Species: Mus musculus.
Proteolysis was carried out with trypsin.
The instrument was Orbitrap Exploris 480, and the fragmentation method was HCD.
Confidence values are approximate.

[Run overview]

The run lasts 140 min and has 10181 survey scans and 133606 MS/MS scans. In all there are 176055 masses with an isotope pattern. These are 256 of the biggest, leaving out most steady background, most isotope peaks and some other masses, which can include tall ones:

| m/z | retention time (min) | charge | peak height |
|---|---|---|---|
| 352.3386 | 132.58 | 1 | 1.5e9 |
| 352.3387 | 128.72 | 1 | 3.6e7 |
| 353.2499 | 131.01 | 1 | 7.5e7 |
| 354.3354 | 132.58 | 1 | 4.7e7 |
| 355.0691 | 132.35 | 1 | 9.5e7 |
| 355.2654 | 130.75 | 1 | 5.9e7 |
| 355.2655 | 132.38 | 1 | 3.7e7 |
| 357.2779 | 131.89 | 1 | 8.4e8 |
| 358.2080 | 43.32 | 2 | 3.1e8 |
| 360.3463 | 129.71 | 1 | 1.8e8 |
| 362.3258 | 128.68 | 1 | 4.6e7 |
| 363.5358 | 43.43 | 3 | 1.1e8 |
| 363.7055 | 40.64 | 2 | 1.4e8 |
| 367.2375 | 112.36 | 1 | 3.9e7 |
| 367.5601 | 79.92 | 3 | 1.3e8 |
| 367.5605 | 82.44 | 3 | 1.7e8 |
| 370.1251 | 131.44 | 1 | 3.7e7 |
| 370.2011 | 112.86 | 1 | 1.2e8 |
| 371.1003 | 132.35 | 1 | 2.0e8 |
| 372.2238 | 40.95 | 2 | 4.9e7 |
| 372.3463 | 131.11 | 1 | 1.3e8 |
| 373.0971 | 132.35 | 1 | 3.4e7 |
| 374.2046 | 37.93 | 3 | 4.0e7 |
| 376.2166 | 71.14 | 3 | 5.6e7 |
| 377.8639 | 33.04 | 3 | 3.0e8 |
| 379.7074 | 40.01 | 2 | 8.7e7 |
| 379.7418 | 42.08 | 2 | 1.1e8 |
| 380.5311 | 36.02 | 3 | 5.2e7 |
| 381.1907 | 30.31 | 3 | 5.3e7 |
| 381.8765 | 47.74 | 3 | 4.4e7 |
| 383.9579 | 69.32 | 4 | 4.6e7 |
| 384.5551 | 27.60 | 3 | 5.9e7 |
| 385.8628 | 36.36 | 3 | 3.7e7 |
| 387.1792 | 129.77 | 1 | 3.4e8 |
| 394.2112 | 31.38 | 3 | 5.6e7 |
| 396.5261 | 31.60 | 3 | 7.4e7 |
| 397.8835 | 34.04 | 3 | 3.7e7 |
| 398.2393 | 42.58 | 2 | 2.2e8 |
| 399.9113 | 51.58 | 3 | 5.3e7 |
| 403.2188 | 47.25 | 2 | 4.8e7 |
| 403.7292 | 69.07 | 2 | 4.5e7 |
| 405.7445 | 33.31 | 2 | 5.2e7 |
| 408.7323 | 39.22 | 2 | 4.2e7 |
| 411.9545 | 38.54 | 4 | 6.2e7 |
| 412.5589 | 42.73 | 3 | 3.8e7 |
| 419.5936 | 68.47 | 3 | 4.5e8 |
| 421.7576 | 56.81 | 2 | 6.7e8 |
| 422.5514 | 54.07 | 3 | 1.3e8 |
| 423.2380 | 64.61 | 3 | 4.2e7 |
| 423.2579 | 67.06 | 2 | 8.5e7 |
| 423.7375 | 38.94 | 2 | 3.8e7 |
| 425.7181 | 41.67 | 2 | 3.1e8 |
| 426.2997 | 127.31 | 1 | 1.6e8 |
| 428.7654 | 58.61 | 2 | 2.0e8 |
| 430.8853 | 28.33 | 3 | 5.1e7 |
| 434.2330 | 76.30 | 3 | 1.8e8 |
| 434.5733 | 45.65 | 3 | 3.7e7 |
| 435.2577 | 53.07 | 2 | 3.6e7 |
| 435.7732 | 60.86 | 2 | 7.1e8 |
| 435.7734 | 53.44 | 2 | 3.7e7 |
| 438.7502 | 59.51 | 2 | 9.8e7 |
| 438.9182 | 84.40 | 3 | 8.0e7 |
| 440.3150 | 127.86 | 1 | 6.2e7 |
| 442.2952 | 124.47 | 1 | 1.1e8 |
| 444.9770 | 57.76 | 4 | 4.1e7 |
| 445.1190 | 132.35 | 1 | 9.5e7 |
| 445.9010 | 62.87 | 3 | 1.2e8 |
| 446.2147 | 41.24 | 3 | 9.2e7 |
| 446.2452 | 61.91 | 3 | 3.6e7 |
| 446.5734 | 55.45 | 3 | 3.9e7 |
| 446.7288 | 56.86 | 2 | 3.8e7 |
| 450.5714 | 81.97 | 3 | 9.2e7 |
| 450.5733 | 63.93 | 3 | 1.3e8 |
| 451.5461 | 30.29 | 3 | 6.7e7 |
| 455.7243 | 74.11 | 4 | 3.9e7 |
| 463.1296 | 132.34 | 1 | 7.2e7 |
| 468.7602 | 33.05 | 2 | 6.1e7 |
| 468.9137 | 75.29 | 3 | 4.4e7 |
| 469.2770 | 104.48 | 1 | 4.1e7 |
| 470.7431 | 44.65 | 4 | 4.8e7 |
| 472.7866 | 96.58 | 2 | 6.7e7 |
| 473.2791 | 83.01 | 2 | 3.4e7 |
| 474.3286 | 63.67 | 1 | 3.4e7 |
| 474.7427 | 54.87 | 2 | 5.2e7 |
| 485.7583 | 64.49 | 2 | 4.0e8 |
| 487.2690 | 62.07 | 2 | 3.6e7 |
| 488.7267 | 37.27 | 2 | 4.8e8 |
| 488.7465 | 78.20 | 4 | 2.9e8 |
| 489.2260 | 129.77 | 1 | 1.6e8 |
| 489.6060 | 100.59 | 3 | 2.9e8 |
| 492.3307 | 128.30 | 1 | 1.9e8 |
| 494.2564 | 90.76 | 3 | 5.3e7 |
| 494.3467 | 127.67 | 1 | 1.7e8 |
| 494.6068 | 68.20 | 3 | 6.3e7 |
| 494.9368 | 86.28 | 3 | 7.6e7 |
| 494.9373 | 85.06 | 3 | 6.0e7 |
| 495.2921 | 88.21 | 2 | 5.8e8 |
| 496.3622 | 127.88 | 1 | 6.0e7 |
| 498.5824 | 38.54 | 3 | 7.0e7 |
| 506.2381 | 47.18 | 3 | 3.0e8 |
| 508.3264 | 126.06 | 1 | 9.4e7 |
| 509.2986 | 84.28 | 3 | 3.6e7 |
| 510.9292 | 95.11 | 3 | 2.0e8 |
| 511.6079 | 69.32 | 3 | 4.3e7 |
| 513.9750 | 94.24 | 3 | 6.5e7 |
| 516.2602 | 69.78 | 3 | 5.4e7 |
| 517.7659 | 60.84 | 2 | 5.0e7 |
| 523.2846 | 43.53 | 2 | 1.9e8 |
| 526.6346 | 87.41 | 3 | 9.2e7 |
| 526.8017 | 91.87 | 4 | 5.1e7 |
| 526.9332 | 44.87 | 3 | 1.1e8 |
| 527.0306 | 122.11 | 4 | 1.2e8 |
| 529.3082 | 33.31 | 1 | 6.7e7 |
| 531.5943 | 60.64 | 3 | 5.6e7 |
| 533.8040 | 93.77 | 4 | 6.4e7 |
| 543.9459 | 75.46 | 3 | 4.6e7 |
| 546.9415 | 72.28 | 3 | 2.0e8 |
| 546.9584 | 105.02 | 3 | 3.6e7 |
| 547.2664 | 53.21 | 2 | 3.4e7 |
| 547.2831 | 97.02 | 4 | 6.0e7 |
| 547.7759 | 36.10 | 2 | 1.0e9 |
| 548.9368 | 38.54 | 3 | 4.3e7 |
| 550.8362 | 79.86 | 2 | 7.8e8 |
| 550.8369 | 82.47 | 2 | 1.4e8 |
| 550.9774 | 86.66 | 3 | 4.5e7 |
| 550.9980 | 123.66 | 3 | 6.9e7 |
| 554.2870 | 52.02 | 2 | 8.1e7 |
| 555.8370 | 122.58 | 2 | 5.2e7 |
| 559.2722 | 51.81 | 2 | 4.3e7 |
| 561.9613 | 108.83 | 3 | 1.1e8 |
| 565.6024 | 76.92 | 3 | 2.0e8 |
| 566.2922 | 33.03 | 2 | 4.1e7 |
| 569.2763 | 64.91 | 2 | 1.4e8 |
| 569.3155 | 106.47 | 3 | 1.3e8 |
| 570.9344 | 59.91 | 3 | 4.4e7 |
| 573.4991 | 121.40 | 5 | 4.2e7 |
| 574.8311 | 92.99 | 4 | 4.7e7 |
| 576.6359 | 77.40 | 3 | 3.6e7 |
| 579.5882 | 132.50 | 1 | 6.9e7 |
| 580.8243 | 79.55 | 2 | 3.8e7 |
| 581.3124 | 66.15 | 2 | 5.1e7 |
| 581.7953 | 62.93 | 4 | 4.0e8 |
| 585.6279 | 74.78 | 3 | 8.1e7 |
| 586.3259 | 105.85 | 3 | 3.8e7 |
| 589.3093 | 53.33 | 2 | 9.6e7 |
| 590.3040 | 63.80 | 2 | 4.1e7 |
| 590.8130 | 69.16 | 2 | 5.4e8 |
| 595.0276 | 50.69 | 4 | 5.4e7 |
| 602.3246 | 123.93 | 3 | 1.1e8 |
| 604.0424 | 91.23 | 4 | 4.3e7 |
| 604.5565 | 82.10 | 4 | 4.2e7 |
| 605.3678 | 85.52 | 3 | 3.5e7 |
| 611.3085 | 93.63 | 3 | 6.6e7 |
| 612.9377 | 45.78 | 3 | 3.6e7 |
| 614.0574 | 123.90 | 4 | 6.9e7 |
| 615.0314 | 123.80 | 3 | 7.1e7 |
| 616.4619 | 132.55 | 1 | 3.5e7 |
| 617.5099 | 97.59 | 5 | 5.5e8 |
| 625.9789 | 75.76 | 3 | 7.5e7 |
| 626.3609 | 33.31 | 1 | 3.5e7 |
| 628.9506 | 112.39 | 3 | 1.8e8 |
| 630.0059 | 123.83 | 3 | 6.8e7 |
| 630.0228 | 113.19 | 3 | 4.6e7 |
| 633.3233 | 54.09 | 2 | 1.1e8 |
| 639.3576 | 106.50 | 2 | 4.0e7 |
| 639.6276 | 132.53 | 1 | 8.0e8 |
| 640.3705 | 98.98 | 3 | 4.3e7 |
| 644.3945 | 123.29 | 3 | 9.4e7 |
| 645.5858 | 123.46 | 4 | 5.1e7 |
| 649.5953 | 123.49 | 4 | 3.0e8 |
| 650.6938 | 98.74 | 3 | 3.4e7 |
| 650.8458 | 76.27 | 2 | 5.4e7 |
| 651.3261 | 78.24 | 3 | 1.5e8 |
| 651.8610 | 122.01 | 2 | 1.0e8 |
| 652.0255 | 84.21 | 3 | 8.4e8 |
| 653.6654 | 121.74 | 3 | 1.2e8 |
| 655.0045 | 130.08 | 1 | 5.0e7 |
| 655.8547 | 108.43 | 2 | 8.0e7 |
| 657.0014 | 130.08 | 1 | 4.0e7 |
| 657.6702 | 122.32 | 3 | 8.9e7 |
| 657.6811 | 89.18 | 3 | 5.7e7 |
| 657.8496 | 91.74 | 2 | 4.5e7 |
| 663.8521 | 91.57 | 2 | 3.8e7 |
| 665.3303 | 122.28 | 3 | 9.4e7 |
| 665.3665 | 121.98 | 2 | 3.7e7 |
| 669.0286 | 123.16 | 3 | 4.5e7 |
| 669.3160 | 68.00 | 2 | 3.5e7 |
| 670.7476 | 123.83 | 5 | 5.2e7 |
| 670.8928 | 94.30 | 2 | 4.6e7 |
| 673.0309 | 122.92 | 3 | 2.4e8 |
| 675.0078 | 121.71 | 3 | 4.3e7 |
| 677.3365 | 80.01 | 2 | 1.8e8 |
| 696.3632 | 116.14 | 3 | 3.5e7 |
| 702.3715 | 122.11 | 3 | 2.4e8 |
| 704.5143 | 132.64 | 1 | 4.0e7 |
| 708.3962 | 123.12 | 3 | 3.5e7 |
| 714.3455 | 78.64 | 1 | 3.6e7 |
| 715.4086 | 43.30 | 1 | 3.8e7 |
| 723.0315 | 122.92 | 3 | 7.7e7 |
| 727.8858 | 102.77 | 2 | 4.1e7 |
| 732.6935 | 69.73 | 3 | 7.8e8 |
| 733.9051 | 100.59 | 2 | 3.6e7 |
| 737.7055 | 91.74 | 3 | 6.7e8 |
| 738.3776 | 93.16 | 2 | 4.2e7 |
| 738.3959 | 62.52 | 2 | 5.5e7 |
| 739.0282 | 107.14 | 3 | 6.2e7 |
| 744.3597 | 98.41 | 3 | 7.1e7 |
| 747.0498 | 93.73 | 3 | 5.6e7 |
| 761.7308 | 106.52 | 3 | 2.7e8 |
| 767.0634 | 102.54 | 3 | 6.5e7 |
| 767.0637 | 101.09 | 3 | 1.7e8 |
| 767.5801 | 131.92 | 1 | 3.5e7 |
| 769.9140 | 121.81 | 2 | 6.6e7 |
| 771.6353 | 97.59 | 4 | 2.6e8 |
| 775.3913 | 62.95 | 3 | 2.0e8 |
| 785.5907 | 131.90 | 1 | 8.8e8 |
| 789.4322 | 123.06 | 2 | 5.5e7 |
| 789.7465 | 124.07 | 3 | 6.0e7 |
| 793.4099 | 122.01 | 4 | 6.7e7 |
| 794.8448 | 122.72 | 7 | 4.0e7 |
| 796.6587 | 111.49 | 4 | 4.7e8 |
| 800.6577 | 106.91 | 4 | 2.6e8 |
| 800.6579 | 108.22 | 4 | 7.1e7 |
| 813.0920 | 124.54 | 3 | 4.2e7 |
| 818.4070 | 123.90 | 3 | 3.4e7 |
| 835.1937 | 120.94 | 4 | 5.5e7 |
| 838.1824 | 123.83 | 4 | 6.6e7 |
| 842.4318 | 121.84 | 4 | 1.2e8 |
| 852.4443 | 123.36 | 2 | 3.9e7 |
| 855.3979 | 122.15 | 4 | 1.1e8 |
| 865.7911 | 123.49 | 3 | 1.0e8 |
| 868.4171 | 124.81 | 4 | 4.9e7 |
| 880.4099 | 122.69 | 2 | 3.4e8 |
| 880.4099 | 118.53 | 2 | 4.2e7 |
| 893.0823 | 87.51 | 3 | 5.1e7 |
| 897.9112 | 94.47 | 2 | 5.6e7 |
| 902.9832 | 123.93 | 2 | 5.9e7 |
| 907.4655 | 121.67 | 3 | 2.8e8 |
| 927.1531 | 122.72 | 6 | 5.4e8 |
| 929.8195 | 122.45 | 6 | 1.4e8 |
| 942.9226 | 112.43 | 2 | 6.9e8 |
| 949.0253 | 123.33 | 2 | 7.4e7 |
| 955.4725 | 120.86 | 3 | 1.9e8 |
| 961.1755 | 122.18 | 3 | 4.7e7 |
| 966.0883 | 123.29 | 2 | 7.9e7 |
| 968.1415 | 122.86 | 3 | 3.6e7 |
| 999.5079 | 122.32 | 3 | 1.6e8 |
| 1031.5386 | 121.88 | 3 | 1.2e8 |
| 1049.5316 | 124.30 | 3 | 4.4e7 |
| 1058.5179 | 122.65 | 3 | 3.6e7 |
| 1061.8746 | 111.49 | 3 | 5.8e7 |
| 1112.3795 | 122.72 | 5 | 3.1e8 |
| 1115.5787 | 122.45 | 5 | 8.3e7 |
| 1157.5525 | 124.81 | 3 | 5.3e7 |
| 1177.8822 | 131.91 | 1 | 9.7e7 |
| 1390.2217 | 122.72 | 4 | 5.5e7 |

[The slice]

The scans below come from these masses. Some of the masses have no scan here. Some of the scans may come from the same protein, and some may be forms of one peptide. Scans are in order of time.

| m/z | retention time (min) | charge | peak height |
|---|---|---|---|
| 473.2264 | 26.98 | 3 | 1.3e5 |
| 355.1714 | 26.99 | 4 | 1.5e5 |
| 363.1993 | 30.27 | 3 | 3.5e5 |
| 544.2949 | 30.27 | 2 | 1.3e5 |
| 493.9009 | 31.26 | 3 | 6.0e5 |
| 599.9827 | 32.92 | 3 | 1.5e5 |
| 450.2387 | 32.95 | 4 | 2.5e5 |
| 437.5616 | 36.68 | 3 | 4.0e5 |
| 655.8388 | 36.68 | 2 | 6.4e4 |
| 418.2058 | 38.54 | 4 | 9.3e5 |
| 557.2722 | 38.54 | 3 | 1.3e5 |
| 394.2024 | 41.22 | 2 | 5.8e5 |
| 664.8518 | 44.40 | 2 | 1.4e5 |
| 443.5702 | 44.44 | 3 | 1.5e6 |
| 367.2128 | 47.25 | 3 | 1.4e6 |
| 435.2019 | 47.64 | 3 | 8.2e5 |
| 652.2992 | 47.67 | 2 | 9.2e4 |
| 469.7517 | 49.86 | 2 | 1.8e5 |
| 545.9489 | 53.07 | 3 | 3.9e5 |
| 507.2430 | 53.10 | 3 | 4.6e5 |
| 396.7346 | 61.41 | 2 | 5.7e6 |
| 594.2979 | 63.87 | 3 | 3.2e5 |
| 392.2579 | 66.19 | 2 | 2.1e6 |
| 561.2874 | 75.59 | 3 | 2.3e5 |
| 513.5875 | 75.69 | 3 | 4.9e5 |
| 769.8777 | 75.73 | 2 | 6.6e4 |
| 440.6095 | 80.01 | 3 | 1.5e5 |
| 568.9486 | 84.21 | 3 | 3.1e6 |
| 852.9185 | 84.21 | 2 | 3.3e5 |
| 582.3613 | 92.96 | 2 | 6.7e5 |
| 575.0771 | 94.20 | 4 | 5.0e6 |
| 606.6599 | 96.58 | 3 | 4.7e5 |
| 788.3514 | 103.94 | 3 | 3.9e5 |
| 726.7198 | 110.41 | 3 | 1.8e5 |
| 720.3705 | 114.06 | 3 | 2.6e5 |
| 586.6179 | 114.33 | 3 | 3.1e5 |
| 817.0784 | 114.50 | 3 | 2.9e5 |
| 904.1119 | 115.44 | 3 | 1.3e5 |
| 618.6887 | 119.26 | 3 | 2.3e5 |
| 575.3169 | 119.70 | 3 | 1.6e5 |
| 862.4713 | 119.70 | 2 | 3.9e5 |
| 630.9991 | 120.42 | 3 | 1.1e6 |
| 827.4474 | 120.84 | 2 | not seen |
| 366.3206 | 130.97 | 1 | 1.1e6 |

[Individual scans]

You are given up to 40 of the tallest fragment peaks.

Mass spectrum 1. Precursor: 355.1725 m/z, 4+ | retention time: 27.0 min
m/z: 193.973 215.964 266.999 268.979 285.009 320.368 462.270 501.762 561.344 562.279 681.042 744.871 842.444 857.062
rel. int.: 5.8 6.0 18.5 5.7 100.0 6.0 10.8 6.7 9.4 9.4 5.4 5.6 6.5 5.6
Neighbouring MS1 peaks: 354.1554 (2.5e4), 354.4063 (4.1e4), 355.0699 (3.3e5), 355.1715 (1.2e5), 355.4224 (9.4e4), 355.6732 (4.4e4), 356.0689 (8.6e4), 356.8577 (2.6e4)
Proposed peptide: MYSGHGSHVTSVR
Conf.: 0.90
Assigned peaks: 462.270 = y4; 561.344 = y5; 562.279 = y11++; 842.444 = y8

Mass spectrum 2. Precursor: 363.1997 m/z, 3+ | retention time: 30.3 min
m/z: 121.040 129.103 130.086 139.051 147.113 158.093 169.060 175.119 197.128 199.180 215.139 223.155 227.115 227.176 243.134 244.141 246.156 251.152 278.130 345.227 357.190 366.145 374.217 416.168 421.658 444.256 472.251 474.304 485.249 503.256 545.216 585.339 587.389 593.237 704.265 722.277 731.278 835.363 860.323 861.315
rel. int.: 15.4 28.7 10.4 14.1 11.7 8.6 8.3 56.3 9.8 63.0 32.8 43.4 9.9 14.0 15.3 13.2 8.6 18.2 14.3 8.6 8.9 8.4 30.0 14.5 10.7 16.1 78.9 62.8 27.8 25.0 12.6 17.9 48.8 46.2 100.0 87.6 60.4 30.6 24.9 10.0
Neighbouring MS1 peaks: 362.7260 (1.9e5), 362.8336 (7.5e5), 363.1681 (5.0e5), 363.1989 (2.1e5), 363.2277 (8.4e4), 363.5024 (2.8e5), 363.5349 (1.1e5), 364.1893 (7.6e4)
Proposed peptide: SRVEIEQAR
Conf.: 0.99
Assigned peaks: 158.093 = y1-NH3; 175.119 = y1; 227.115 = b2-NH3; 244.141 = b2; 246.156 = y2; 374.217 = y3; 444.256 = a4; 472.251 = b4; 485.249 = y4-H2O; 503.256 = y4; 585.339 = b5

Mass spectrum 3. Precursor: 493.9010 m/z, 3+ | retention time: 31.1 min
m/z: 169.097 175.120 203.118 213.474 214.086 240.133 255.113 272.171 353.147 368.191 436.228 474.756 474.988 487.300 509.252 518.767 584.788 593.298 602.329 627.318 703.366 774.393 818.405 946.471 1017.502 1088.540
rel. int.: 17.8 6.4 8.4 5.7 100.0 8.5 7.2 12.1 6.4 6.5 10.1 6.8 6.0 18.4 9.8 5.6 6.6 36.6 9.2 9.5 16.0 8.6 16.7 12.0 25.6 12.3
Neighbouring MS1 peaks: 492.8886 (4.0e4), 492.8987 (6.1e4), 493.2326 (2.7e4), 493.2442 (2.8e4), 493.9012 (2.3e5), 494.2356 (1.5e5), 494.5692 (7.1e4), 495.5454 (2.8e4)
Proposed peptide: FM(ox)PAAQDTDSKPR
Conf.: 0.99
Assigned peaks: 169.097 = internal PA; 175.120 = y1; 240.133 = internal PAA; 272.171 = y2; 487.300 = y4; 509.252 = y9++; 584.788 = y11-NH3++; 593.298 = y11++; 602.329 = y5; 703.366 = y6; 818.405 = y7; 946.471 = y8; 1017.502 = y9; 1088.540 = y10

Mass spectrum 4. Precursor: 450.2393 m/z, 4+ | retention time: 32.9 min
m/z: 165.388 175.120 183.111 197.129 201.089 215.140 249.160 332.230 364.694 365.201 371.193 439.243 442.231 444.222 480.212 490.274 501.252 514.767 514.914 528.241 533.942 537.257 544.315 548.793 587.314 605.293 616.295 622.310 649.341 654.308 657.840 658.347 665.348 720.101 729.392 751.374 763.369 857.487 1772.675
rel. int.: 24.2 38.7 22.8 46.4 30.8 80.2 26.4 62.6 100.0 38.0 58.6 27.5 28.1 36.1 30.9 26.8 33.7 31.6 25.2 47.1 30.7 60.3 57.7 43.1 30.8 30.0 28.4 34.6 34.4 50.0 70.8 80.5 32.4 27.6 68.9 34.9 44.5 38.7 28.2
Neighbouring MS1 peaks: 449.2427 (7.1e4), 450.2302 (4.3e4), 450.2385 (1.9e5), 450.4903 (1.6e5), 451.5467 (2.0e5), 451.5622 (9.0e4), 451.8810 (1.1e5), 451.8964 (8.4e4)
Proposed peptide: LEQIAEEQKANPDGKK
Conf.: 0.99
Assigned peaks: 215.140 = a2; 332.230 = y3; 365.201 = y7++; 371.193 = b3; 442.231 = internal EQIA; 544.315 = y5; 548.793 = y10-H2O++; 657.840 = y12++; 658.347 = y6; 729.392 = y7; 857.487 = y8

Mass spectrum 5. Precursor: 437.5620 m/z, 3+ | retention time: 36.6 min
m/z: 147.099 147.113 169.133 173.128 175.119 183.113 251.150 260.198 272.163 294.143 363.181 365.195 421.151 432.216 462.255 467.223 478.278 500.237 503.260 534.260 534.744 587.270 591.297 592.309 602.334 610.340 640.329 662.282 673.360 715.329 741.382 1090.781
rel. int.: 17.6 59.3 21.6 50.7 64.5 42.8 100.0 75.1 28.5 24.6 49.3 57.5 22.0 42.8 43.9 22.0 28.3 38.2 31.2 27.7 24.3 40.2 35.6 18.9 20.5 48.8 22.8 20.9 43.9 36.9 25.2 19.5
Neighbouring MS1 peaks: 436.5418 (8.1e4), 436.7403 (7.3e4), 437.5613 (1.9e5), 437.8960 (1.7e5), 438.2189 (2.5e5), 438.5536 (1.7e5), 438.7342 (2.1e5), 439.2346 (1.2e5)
Proposed peptide: LHNLNQESDLK
Conf.: 0.99
Assigned peaks: 147.113 = y1; 251.150 = b2; 260.198 = y2; 365.195 = b3; 462.255 = y4; 478.278 = b4; 591.297 = y5; 592.309 = b5

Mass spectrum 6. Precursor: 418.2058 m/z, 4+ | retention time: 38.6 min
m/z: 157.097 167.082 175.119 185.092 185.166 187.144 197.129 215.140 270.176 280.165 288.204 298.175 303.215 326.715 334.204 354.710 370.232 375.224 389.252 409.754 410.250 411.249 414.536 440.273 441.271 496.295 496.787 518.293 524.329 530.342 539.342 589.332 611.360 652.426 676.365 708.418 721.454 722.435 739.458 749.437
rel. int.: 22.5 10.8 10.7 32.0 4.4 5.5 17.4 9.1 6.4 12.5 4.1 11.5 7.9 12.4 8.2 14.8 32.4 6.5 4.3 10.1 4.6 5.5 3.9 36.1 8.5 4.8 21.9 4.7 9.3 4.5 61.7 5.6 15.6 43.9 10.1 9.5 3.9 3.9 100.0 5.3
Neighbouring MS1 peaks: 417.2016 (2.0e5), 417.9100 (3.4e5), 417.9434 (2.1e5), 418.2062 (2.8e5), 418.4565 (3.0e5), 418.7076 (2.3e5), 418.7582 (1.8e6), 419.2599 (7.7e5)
Proposed peptide: QNSVHGSFHSAETLR
Conf.: 0.90
Assigned peaks: 175.119 = y1; 288.204 = y2; 389.252 = y3; 414.536 = y11+++; 518.293 = y4; 589.332 = y5; 676.365 = y6

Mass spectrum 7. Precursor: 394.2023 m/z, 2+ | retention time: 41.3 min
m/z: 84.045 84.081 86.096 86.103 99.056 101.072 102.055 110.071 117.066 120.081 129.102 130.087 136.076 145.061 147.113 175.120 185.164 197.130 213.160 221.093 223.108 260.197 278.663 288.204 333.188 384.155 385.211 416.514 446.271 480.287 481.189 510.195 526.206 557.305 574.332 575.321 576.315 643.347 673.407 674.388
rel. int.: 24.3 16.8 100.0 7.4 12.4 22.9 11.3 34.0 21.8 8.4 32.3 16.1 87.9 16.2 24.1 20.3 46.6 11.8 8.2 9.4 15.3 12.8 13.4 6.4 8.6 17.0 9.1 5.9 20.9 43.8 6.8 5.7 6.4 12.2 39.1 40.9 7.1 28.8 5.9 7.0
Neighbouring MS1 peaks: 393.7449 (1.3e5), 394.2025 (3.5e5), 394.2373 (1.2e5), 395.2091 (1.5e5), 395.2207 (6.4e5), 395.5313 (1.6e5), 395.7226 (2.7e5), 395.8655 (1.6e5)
Proposed peptide: GSYGYIK
Conf.: 0.90
Assigned peaks: 84.081 = immonium K-NH3; 86.096 = immonium L/I; 117.066 = a2; 129.102 = y1-H2O; 130.087 = y1-NH3; 136.076 = immonium Y; 145.061 = b2; 147.113 = y1; 221.093 = internal YG; 260.197 = y2; 384.155 = internal YGY; 480.287 = y4; 510.195 = b5-H2O; 643.347 = y5

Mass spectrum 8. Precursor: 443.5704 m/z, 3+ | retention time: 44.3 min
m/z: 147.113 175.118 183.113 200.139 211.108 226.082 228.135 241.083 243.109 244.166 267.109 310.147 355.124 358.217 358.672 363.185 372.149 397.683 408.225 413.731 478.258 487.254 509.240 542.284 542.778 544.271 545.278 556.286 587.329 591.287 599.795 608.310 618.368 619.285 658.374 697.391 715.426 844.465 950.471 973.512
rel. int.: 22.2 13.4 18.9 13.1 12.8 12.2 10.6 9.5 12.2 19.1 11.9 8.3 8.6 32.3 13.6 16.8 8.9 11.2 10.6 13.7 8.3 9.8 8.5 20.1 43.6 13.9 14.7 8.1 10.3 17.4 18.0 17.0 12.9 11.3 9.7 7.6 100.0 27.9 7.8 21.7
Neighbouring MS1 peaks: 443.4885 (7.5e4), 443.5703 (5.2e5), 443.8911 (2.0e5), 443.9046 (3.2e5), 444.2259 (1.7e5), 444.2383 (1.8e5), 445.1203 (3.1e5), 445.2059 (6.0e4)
Proposed peptide: LNQEEPARFPK
Conf.: 0.99
Assigned peaks: 147.113 = y1; 200.139 = a2; 211.108 = b2-NH3; 228.135 = b2; 243.109 = internal NQ; 244.166 = y2; 358.217 = y6++; 372.149 = internal NQE; 413.731 = y7-H2O++; 478.258 = y8-H2O++; 542.284 = y9-H2O++; 542.778 = y9-NH3++; 599.795 = y10-NH3++; 608.310 = y10++; 618.368 = y5; 715.426 = y6; 844.465 = y7; 973.512 = y8

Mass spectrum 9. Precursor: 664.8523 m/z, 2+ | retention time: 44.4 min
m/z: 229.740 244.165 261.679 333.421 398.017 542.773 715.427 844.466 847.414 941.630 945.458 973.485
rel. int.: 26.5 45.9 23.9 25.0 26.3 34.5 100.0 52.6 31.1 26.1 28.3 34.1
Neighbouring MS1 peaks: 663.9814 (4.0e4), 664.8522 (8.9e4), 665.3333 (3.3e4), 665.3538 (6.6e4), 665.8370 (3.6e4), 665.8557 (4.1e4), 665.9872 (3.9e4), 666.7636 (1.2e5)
Same neutral mass as scan 8, in a different charge state and at about the same time. Recurring here: that scan's y2, y6 and y7.
Proposed peptide: LNQEEPARFPK
Conf.: 0.90
Assigned peaks: 244.165 = y2; 542.773 = y9-NH3++; 715.427 = y6; 844.466 = y7

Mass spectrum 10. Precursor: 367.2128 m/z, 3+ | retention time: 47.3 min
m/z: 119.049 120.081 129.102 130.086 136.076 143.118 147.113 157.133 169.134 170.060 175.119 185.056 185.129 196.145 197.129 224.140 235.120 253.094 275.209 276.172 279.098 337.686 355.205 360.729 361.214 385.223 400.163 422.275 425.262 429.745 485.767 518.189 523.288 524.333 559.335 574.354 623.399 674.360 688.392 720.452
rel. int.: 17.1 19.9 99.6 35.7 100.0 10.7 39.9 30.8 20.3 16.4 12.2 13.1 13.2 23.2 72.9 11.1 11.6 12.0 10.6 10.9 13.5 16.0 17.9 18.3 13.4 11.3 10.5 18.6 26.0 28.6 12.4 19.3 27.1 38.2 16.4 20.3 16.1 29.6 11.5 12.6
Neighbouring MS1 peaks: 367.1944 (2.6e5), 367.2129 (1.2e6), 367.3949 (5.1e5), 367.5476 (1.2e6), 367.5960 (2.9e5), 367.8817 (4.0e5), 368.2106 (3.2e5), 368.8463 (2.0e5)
Proposed peptide: QLALDHFKK
Conf.: 0.99
Assigned peaks: 120.081 = immonium F; 129.102 = y1-H2O; 130.086 = y1-NH3; 147.113 = y1; 224.140 = b2-H2O; 275.209 = y2; 337.686 = y5++; 361.214 = precursor-H2O+++; 385.223 = y6-H2O++; 400.163 = internal DHF; 422.275 = y3; 429.745 = y7++; 523.288 = b5-H2O; 559.335 = y4; 674.360 = y5

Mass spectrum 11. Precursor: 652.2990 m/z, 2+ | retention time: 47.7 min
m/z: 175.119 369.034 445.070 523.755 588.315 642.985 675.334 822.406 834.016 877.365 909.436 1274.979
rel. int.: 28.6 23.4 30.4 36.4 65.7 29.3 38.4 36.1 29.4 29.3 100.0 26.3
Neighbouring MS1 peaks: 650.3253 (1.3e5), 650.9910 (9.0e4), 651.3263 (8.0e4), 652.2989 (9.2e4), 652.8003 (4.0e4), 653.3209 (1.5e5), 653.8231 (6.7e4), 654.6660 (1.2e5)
Proposed peptide: EQHSFELEER
Conf.: 0.99
Assigned peaks: 175.119 = y1; 523.755 = y8++; 675.334 = y5; 822.406 = y6; 909.436 = y7

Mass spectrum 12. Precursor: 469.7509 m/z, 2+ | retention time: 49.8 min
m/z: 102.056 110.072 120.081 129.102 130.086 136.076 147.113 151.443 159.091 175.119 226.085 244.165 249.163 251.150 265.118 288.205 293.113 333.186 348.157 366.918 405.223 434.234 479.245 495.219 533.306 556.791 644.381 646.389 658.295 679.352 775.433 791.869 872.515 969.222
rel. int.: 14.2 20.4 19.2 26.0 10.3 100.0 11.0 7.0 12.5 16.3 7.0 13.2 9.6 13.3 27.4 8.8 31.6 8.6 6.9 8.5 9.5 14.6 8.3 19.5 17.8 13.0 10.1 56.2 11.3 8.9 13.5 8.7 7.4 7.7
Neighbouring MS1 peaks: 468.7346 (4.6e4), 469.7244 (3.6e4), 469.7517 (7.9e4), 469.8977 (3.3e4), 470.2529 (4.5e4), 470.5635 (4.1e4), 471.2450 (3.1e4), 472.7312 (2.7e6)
Proposed peptide: YELVTSAR
Conf.: 0.99
Assigned peaks: 102.056 = immonium E; 136.076 = immonium Y; 175.119 = y1; 265.118 = a2; 293.113 = b2; 333.186 = y3; 434.234 = y4; 533.306 = y5; 646.389 = y6; 775.433 = y7

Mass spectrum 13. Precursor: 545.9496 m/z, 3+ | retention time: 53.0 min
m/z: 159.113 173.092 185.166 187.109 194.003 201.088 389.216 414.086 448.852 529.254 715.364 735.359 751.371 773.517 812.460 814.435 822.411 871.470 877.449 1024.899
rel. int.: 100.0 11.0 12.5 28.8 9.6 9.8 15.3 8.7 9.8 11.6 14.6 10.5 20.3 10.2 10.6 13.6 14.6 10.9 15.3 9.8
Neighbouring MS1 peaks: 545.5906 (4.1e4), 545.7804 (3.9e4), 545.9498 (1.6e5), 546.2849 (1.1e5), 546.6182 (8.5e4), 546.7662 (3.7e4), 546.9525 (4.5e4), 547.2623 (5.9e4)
Proposed peptide: SVAEKEAVANFTNQK
Conf.: 0.90
Assigned peaks: 159.113 = a2; 173.092 = internal AE-CO; 187.109 = b2; 201.088 = internal AE; 389.216 = y3; 715.364 = b7; 751.371 = y6; 814.435 = b8; 822.411 = y7

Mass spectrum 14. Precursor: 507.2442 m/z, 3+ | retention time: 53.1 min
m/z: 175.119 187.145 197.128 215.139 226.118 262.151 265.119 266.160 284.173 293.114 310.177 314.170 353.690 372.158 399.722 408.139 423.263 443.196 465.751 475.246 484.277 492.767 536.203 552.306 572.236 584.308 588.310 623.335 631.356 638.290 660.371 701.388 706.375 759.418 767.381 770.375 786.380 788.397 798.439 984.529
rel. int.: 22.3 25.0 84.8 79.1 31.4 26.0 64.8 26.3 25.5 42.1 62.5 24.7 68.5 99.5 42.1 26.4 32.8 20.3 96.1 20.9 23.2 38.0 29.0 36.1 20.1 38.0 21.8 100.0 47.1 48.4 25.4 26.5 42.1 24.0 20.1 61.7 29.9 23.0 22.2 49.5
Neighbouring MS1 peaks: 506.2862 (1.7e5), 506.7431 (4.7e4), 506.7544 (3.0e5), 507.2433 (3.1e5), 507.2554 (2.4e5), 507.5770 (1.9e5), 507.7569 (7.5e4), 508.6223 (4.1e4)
Proposed peptide: YEDQPQQFSIHK
Conf.: 0.99
Assigned peaks: 265.119 = a2; 266.160 = y2-H2O; 284.173 = y2; 293.114 = b2; 408.139 = b3; 492.767 = y8++; 536.203 = b4; 631.356 = y5; 759.418 = y6; 984.529 = y8

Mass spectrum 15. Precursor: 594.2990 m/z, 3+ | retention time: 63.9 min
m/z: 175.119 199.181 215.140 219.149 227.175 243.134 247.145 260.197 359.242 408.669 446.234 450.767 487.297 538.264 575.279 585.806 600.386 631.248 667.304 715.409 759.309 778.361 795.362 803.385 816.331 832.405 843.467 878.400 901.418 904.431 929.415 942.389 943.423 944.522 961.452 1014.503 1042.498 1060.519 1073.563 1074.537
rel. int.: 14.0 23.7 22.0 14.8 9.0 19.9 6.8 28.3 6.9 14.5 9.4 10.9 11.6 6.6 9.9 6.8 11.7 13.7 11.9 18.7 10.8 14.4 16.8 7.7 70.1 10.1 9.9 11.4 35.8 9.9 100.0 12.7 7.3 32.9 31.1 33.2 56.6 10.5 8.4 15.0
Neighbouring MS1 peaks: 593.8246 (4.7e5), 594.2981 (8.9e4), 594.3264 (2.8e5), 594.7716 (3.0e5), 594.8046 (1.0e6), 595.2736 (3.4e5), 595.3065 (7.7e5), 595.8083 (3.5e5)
Proposed peptide: HTPTGNLGVTDLESSPR
Conf.: 0.90
Assigned peaks: 175.119 = y1; 446.234 = y4; 538.264 = b11-H2O++; 575.279 = y5; 795.362 = b16-NH3++; 803.385 = y7; 904.431 = y8; 1060.519 = y10

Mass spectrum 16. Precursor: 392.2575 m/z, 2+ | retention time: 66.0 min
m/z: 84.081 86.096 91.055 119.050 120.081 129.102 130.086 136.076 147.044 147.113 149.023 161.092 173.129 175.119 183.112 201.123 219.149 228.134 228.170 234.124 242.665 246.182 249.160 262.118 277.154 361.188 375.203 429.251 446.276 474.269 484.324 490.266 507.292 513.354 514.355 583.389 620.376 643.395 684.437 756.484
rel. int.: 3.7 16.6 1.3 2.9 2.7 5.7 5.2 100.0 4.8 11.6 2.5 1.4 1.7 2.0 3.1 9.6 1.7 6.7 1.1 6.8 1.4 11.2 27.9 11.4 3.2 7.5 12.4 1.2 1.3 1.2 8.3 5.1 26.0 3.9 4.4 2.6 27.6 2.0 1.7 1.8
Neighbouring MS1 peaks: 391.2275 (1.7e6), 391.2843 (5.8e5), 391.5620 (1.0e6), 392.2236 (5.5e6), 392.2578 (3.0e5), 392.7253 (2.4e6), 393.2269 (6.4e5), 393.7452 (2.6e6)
Proposed peptide: VTVPLVR
Conf.: 0.75
Assigned peaks: 86.096 = immonium L/I; 173.129 = a2; 175.119 = y1; 183.112 = b2-H2O; 201.123 = b2; 242.665 = y4++; 484.324 = y4; 583.389 = y5; 684.437 = y6

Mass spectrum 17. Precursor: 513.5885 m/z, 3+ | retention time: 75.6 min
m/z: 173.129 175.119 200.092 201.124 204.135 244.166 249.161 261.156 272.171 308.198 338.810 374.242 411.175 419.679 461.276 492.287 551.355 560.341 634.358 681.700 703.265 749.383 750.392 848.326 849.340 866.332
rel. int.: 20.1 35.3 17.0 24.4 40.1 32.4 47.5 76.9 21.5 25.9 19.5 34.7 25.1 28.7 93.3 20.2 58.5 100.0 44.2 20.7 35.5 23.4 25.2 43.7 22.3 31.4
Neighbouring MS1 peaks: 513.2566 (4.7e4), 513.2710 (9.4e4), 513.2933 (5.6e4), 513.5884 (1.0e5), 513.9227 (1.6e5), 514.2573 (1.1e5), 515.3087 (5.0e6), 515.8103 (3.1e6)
Proposed peptide: FTHDDSYLVSLGGK
Conf.: 0.99
Assigned peaks: 173.129 = internal SL-CO; 201.124 = internal SL; 204.135 = y2; 261.156 = y3; 374.242 = y4; 461.276 = y5; 560.341 = y6; 703.265 = b6; 848.326 = b7-H2O; 866.332 = b7

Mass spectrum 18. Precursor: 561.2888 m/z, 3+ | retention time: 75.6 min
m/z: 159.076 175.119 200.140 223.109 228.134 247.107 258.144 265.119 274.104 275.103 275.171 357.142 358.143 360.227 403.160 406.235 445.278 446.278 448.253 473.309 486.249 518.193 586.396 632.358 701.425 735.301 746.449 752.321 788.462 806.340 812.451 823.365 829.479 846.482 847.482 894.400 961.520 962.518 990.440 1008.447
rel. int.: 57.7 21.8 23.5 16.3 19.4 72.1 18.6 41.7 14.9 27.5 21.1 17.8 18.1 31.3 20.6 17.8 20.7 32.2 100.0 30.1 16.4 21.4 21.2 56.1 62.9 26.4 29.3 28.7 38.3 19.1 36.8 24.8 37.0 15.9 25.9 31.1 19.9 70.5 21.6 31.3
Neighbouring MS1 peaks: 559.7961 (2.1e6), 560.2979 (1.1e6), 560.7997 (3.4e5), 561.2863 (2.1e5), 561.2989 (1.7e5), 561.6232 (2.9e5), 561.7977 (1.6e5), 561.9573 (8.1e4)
Proposed peptide: QHEVEEAANILTATR
Conf.: 0.90
Assigned peaks: 175.119 = y1; 448.253 = y4; 735.301 = b6-NH3; 752.321 = b6; 788.462 = y7; 806.340 = b7-NH3; 823.365 = b7; 894.400 = b8; 990.440 = b9-H2O; 1008.447 = b9
Probable second peptide in the scan: EYQDLLNVK (2+, m/z 561.30): 360.227 = y3; 473.309 = y4; 586.396 = y5; 701.425 = y6; 829.479 = y7

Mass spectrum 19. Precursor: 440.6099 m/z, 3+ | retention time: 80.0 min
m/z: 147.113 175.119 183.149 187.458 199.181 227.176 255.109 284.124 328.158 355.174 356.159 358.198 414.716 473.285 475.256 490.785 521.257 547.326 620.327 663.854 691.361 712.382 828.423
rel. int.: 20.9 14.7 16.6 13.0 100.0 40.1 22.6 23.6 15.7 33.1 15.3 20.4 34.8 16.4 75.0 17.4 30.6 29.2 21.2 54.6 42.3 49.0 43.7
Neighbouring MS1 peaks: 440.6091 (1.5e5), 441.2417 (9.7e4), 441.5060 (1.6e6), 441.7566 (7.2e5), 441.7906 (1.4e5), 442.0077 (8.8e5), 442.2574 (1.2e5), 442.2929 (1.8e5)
Proposed peptide: ILLGPEGIPVRR
Conf.: 0.90
Assigned peaks: 175.119 = y1; 199.181 = a2; 227.176 = b2; 284.124 = internal GPE; 490.785 = y9++; 547.326 = y10++
Probable second peptide in the scan: LLLPGELAKHAVSEGTK (4+, m/z 441.51): 147.113 = y1; 521.257 = y5; 620.327 = y6; 691.361 = y7; 828.423 = y8

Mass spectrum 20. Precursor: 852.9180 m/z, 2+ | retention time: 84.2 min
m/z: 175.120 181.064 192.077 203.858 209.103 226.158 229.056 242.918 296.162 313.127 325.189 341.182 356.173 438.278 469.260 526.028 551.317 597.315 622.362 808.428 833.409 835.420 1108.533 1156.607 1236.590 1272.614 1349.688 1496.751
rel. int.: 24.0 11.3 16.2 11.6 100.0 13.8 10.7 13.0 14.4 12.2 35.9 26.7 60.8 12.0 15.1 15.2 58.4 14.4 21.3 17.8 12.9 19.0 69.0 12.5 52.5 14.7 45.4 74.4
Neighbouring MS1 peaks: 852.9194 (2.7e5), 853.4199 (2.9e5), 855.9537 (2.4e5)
Proposed peptide: AHFLQGAFSEEELAR
Conf.: 0.90
Assigned peaks: 175.120 = y1; 209.103 = b2; 356.173 = b3; 469.260 = b4; 597.315 = b5; 833.409 = y7; 1108.533 = y10; 1236.590 = y11; 1349.688 = y12; 1496.751 = y13

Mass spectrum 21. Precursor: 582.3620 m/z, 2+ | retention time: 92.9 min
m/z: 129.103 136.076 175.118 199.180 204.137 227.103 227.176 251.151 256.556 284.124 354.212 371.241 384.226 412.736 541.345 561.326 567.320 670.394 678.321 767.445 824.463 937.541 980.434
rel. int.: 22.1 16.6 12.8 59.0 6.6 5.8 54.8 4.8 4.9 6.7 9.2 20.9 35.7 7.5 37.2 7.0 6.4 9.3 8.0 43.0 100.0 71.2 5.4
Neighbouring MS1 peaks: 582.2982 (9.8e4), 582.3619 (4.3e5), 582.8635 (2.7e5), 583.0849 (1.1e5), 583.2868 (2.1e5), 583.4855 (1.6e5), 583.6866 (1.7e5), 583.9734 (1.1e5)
Relative to scan 19, this peptide measures about 156.10 Da lighter. Recurring here: that scan's b2 and y1. Moved by the same mass, divided by the ion's charge: that scan's y9++ to 412.736 (y8++ here).
Proposed peptide: ILLGPEGIPVR
Conf.: 0.99
Assigned peaks: 175.118 = y1; 199.180 = a2; 227.103 = internal PE; 227.176 = b2; 284.124 = internal GPE; 354.212 = y3-NH3; 371.241 = y3; 384.226 = y7++; 412.736 = y8++; 541.345 = y5; 670.394 = y6; 767.445 = y7; 824.463 = y8; 937.541 = y9

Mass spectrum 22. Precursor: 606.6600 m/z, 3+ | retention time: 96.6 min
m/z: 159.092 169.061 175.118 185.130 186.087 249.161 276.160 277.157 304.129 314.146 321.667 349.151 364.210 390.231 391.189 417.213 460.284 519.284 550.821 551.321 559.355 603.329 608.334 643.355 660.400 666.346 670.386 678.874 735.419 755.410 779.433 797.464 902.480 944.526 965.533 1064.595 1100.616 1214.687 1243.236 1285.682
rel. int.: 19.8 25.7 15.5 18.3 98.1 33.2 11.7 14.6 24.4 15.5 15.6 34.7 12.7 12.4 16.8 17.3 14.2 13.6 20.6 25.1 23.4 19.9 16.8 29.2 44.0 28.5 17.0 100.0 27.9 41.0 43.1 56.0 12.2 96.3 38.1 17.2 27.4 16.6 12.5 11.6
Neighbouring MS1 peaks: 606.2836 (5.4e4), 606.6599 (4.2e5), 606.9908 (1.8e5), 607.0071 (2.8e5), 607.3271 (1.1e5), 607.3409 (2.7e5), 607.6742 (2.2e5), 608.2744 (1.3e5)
Proposed peptide: ANYIAANGVFHTVTALR
Conf.: 0.99
Assigned peaks: 169.061 = b2-NH3; 175.118 = y1; 185.130 = internal IA; 186.087 = b2; 249.161 = internal YI-CO; 277.157 = internal YI; 314.146 = internal AANG; 349.151 = b3; 390.231 = y7-H2O++; 460.284 = y4; 550.821 = y10++; 551.321 = y10++ isotope; 559.355 = y5; 643.355 = y12++; 660.400 = y6; 678.874 = y13++; 735.419 = y14++; 797.464 = y7; 944.526 = y8; 1100.616 = y10; 1214.687 = y11; 1285.682 = y12
Probable second peptide in the scan: FGKPDPIVSVIFKDEK (3+, m/z 607.01): 666.346 = y5; 755.410 = b7; 779.433 = y6; 965.533 = y8; 1064.595 = y9

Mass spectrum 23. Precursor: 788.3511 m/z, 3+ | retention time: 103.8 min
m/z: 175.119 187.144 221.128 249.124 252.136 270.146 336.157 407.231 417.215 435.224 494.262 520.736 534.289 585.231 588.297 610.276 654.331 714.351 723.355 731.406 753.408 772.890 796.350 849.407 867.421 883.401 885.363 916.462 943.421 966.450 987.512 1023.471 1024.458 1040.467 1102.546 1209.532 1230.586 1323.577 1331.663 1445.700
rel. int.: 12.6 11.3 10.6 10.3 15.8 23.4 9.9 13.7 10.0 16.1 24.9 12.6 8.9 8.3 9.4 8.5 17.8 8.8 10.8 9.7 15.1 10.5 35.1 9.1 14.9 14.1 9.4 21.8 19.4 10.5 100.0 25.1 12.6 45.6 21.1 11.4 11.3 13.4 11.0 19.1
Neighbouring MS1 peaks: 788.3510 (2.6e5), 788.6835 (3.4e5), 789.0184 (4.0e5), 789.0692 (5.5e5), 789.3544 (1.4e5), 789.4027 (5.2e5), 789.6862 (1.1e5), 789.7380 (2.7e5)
Proposed peptide: TISHPPDMSGWNPFGEDNFSK
Conf.: 0.90
Assigned peaks: 187.144 = a2; 520.736 = y9++; 585.231 = internal PPDMSG; 610.276 = y5; 796.350 = y7; 943.421 = y8; 966.450 = b9; 1023.471 = b10; 1040.467 = y9; 1209.532 = b11; 1323.577 = b12
Probable second peptide in the scan: VSTFVVSTVNTQDPHVNAFFR (3+, m/z 789.07): 175.119 = y1; 435.224 = b4; 534.289 = b5; 654.331 = y5; 753.408 = y6; 987.512 = y8; 1102.546 = y9; 1445.700 = y12

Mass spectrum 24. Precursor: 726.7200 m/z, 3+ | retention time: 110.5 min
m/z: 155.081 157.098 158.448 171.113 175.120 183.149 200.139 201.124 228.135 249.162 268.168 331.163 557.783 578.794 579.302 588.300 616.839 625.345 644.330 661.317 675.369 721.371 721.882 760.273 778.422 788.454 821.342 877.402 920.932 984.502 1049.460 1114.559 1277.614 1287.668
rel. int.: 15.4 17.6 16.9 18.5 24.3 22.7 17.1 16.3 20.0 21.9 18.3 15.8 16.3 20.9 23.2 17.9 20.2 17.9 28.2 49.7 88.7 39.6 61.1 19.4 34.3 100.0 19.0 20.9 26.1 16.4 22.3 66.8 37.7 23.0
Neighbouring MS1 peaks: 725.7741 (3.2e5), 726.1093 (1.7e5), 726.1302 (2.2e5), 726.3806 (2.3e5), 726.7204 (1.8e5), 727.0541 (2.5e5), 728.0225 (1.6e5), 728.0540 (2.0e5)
Proposed peptide: IQVGHYTSLDYIIGDVGVTK
Conf.: 0.60
Assigned peaks: 557.783 = b10++; 675.369 = y7; 788.454 = y8; 1114.559 = b10; 1277.614 = b11

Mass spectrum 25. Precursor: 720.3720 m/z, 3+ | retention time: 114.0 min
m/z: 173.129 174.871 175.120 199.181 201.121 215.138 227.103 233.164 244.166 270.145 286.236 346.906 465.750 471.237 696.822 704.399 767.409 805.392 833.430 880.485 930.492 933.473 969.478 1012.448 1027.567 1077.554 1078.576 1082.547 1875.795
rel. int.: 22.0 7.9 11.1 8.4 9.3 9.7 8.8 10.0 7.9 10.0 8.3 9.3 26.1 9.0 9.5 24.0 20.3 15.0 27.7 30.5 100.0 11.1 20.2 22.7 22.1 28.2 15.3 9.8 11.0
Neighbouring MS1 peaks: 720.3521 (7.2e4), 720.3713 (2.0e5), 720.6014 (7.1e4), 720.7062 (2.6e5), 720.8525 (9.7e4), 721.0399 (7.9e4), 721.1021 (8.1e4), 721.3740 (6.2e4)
Proposed peptide: SDPRDPTSLLFPESELSIR
Conf.: 0.90
Assigned peaks: 175.120 = y1; 227.103 = internal PE; 465.750 = y8++; 704.399 = y6; 833.430 = y7; 930.492 = y8; 969.478 = b9; 1077.554 = y9; 1082.547 = b10

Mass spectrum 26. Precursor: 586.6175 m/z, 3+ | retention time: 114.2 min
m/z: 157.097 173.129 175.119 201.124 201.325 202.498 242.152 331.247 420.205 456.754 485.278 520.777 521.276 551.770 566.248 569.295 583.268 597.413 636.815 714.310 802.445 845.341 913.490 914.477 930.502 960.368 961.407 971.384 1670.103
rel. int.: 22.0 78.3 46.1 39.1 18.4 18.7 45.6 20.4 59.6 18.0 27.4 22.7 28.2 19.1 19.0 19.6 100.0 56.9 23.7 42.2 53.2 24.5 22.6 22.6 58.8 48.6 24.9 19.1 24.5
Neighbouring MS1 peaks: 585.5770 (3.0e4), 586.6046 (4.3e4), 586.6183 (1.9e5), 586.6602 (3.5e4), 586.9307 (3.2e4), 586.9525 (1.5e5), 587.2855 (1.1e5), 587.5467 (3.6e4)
Proposed peptide: TVVGQITVDMMYGGMR
Conf.: 0.99
Assigned peaks: 157.097 = internal VG; 173.129 = a2; 175.119 = y1; 201.124 = b2; 242.152 = internal QI; 420.205 = y4; 485.278 = b5; 566.248 = y5-NH3; 583.268 = y5; 714.310 = y6; 845.341 = y7; 913.490 = b9; 960.368 = y8

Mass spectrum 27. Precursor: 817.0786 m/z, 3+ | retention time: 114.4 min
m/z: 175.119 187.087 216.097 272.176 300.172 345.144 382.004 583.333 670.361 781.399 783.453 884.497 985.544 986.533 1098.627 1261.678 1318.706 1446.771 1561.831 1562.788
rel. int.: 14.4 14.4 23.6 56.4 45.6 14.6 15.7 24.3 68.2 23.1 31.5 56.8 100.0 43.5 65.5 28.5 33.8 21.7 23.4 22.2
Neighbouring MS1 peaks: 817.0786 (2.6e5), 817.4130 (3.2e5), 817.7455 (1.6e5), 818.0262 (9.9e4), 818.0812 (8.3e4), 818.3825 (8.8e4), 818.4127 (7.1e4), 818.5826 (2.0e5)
Proposed peptide: LWSQEMLDQGYITTLSGHTLR
Conf.: 0.99
Assigned peaks: 175.119 = y1; 216.097 = internal SQ; 272.176 = a2; 300.172 = b2; 583.333 = y5; 670.361 = y6; 781.399 = y14++; 783.453 = y7; 884.497 = y8; 985.544 = y9; 1098.627 = y10; 1261.678 = y11; 1318.706 = y12; 1446.771 = y13

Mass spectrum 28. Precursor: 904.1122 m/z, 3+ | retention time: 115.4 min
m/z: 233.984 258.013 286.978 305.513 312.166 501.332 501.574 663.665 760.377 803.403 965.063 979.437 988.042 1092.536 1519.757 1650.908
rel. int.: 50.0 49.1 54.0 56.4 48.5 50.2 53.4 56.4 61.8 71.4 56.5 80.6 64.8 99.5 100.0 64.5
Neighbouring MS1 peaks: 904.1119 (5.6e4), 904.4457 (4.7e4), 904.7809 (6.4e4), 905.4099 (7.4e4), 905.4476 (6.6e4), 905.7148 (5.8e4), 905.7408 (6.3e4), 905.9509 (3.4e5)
Proposed peptide: SESKEDVFGLVPFEEITGSQQQQK
Conf.: 0.60
Assigned peaks: 760.377 = y13++; 803.403 = y7; 979.437 = b9; 1092.536 = b10; 1519.757 = y13

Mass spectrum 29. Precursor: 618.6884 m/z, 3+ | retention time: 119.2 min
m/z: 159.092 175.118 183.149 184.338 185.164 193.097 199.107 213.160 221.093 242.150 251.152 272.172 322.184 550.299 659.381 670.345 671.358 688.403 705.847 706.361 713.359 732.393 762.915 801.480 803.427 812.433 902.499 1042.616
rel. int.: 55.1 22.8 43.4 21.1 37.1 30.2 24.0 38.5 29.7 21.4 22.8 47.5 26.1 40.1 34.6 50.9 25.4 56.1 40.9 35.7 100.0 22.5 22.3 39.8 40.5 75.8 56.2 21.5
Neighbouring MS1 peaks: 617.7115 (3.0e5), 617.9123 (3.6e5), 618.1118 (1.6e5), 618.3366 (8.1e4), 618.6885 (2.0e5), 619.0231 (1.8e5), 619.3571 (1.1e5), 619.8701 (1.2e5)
Proposed peptide: HIALDYVLQINVLQSK
Conf.: 0.90
Assigned peaks: 251.152 = b2; 322.184 = b3; 550.299 = b5; 688.403 = y6; 713.359 = b6; 801.480 = y7; 812.433 = b7; 1042.616 = y9

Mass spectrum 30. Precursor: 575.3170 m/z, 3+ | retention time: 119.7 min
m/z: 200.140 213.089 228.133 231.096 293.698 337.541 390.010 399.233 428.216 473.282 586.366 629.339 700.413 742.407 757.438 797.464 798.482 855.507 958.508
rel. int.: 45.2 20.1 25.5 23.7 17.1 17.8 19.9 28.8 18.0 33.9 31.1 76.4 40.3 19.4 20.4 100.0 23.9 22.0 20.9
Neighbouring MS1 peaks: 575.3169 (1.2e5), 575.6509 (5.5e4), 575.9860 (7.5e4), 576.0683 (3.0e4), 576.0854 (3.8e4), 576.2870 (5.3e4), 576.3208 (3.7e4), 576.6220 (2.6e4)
Proposed peptide: NIEALASDLPNLGQLR
Conf.: 0.90
Assigned peaks: 200.140 = a2; 228.133 = b2; 399.233 = y7++; 428.216 = b4; 473.282 = y4; 586.366 = y5; 700.413 = y6; 797.464 = y7

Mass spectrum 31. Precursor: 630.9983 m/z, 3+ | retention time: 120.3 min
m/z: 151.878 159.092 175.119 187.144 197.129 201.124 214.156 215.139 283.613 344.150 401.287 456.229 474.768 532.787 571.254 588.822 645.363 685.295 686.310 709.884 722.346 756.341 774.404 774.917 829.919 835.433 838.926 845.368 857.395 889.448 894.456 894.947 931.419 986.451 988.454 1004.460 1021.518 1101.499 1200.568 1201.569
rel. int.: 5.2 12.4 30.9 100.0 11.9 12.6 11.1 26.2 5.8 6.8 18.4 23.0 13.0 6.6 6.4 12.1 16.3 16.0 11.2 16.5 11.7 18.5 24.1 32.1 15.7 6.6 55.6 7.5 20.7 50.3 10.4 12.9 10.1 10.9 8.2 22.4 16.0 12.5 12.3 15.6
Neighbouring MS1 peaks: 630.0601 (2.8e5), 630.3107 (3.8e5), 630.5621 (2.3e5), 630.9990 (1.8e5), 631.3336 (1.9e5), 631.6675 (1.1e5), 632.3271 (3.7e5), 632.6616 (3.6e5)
Proposed peptide: LTEEELLDREFDLLR
Conf.: 0.99
Assigned peaks: 175.119 = y1; 187.144 = a2; 197.129 = b2-H2O; 215.139 = b2; 401.287 = y3; 474.768 = y7++; 588.822 = y9++; 645.363 = y10++; 709.884 = y11++; 774.404 = y12++; 829.919 = y13-H2O++; 838.926 = y13++; 889.448 = y14++
Probable second peptide in the scan: TLGISPFHEFADVVFTANDSGHR (4+, m/z 630.06): 456.229 = y4; 571.254 = y5; 685.295 = y6; 756.341 = y7

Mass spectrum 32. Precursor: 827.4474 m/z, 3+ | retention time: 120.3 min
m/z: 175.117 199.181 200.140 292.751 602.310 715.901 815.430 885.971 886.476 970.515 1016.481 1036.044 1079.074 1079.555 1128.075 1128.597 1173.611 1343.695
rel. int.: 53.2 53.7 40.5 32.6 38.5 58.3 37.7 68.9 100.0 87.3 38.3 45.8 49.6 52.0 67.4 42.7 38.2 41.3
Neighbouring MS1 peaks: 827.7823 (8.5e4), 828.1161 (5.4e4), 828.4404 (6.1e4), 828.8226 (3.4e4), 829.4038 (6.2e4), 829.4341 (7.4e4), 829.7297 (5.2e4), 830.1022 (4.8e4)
Proposed peptide: LLPSGLEPDQPLHLGVEGGPLWR
Conf.: 0.60
Assigned peaks: 175.117 = y1; 199.181 = a2; 715.901 = y13++; 885.971 = y16++; 886.476 = y16++ isotope; 970.515 = y9

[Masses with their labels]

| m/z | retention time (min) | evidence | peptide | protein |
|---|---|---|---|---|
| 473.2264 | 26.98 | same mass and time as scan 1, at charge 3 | MYSGHGSHVTSVR | Eml3 |
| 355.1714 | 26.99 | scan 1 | MYSGHGSHVTSVR | Eml3 |
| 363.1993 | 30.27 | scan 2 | SRVEIEQAR | Acad10 |
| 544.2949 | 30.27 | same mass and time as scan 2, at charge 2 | SRVEIEQAR | Acad10 |
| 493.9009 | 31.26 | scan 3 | FM(ox)PAAQDTDSKPR | Fyb1 |
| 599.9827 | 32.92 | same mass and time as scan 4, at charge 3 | LEQIAEEQKANPDGKK | Raly |
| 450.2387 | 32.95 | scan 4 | LEQIAEEQKANPDGKK | Raly |
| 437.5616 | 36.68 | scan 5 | LHNLNQESDLK | Fyb1 |
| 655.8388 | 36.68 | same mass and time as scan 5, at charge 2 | LHNLNQESDLK | Fyb1 |
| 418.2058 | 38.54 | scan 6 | QNSVHGSFHSAETLR | Bmp2k |
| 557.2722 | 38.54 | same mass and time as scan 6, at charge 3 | QNSVHGSFHSAETLR | Bmp2k |
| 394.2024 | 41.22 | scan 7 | GSYGYIK | Fyb1 |
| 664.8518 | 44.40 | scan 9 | LNQEEPARFPK | Fyb1 |
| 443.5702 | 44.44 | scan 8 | LNQEEPARFPK | Fyb1 |
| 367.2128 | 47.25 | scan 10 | QLALDHFKK | Atl3 |
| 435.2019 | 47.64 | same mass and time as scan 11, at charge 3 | EQHSFELEER | Atl3 |
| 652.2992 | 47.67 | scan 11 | EQHSFELEER | Atl3 |
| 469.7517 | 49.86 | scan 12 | YELVTSAR | Cyp20a1 |
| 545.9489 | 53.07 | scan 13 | SVAEKEAVANFTNQK | Bmp2k |
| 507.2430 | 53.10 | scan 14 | YEDQPQQFSIHK | Stab1 |
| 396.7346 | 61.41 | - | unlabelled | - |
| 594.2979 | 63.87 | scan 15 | HTPTGNLGVTDLESSPR | Vrk2 |
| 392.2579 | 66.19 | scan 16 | VTVPLVR (uncertain) | Raly, if the peptide is right |
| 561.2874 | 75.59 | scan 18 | QHEVEEAANILTATR | Acap2 |
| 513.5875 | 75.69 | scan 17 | FTHDDSYLVSLGGK | Eml3 |
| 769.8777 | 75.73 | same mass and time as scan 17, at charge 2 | FTHDDSYLVSLGGK | Eml3 |
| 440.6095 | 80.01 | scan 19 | ILLGPEGIPVRR | a variant or close relative of Stab1 |
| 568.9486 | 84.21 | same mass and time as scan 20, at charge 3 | AHFLQGAFSEEELAR | Stab1 |
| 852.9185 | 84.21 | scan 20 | AHFLQGAFSEEELAR | Stab1 |
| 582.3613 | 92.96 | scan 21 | ILLGPEGIPVR | a variant or close relative of Stab1 |
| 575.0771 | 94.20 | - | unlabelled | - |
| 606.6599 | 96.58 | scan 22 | ANYIAANGVFHTVTALR | Stab1 |
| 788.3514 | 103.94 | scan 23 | TISHPPDMSGWNPFGEDNFSK | Bmp2k |
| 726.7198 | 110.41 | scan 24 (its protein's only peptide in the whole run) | IQVGHYTSLDYIIGDVGVTK (uncertain) | Trim36, if the peptide is right (rests on one peptide) |
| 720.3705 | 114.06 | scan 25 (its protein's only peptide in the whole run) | SDPRDPTSLLFPESELSIR | Slc39a11 (rests on one peptide) |
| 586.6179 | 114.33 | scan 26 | TVVGQITVDMMYGGMR | Cs |
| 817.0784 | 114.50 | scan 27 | LWSQEMLDQGYITTLSGHTLR | Stab1 |
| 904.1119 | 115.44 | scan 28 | SESKEDVFGLVPFEEITGSQQQQK (uncertain) | Bmp2k, if the peptide is right |
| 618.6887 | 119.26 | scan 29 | HIALDYVLQINVLQSK | Acap2 |
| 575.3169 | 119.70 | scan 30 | NIEALASDLPNLGQLR | Stab1 |
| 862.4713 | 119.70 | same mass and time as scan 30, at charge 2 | NIEALASDLPNLGQLR | Stab1 |
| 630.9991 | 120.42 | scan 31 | LTEEELLDREFDLLR | Bmp2k |
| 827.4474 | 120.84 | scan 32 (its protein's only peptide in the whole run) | LLPSGLEPDQPLHLGVEGGPLWR (uncertain) | Cep68, if the peptide is right (rests on one peptide) |
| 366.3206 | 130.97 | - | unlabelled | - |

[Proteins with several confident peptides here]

- Scans 1 and 17: 2 peptides of Echinoderm microtubule-associated protein-like 3 (Eml3, Q8VC03). These scans cover residues 835-861 of its 897 residues.
- Scans 3, 5, 7, 8 and 9: 4 peptides of FYN-binding protein 1 (Fyb1, O35601). These scans cover residues 137-147, 178-190, 294-304 and 545-551 of its 819 residues.
- Scans 6, 13, 23 and 31: 4 peptides of BMP-2-inducible protein kinase (Bmp2k, Q91Z96). These scans cover residues 586-636 and 1085-1099 of its 1138 residues. Scan 28 may belong here too.
- Scans 10 and 11: 2 peptides of Atlastin-3 (Atl3, Q91YH5). These scans cover residues 35-44 and 392-400 of its 541 residues.
- Scans 14, 19, 20, 21, 22, 27 and 30: 7 peptides of Stabilin-1 (Stab1, Q8R4Y4) or of its close relatives.
- Scans 18 and 29: 2 peptides of Arf-GAP with coiled-coil, ANK repeat and PH domain-containing protein 2 (Acap2, Q6ZQK5). These scans cover residues 149-163 and 168-183 of its 770 residues.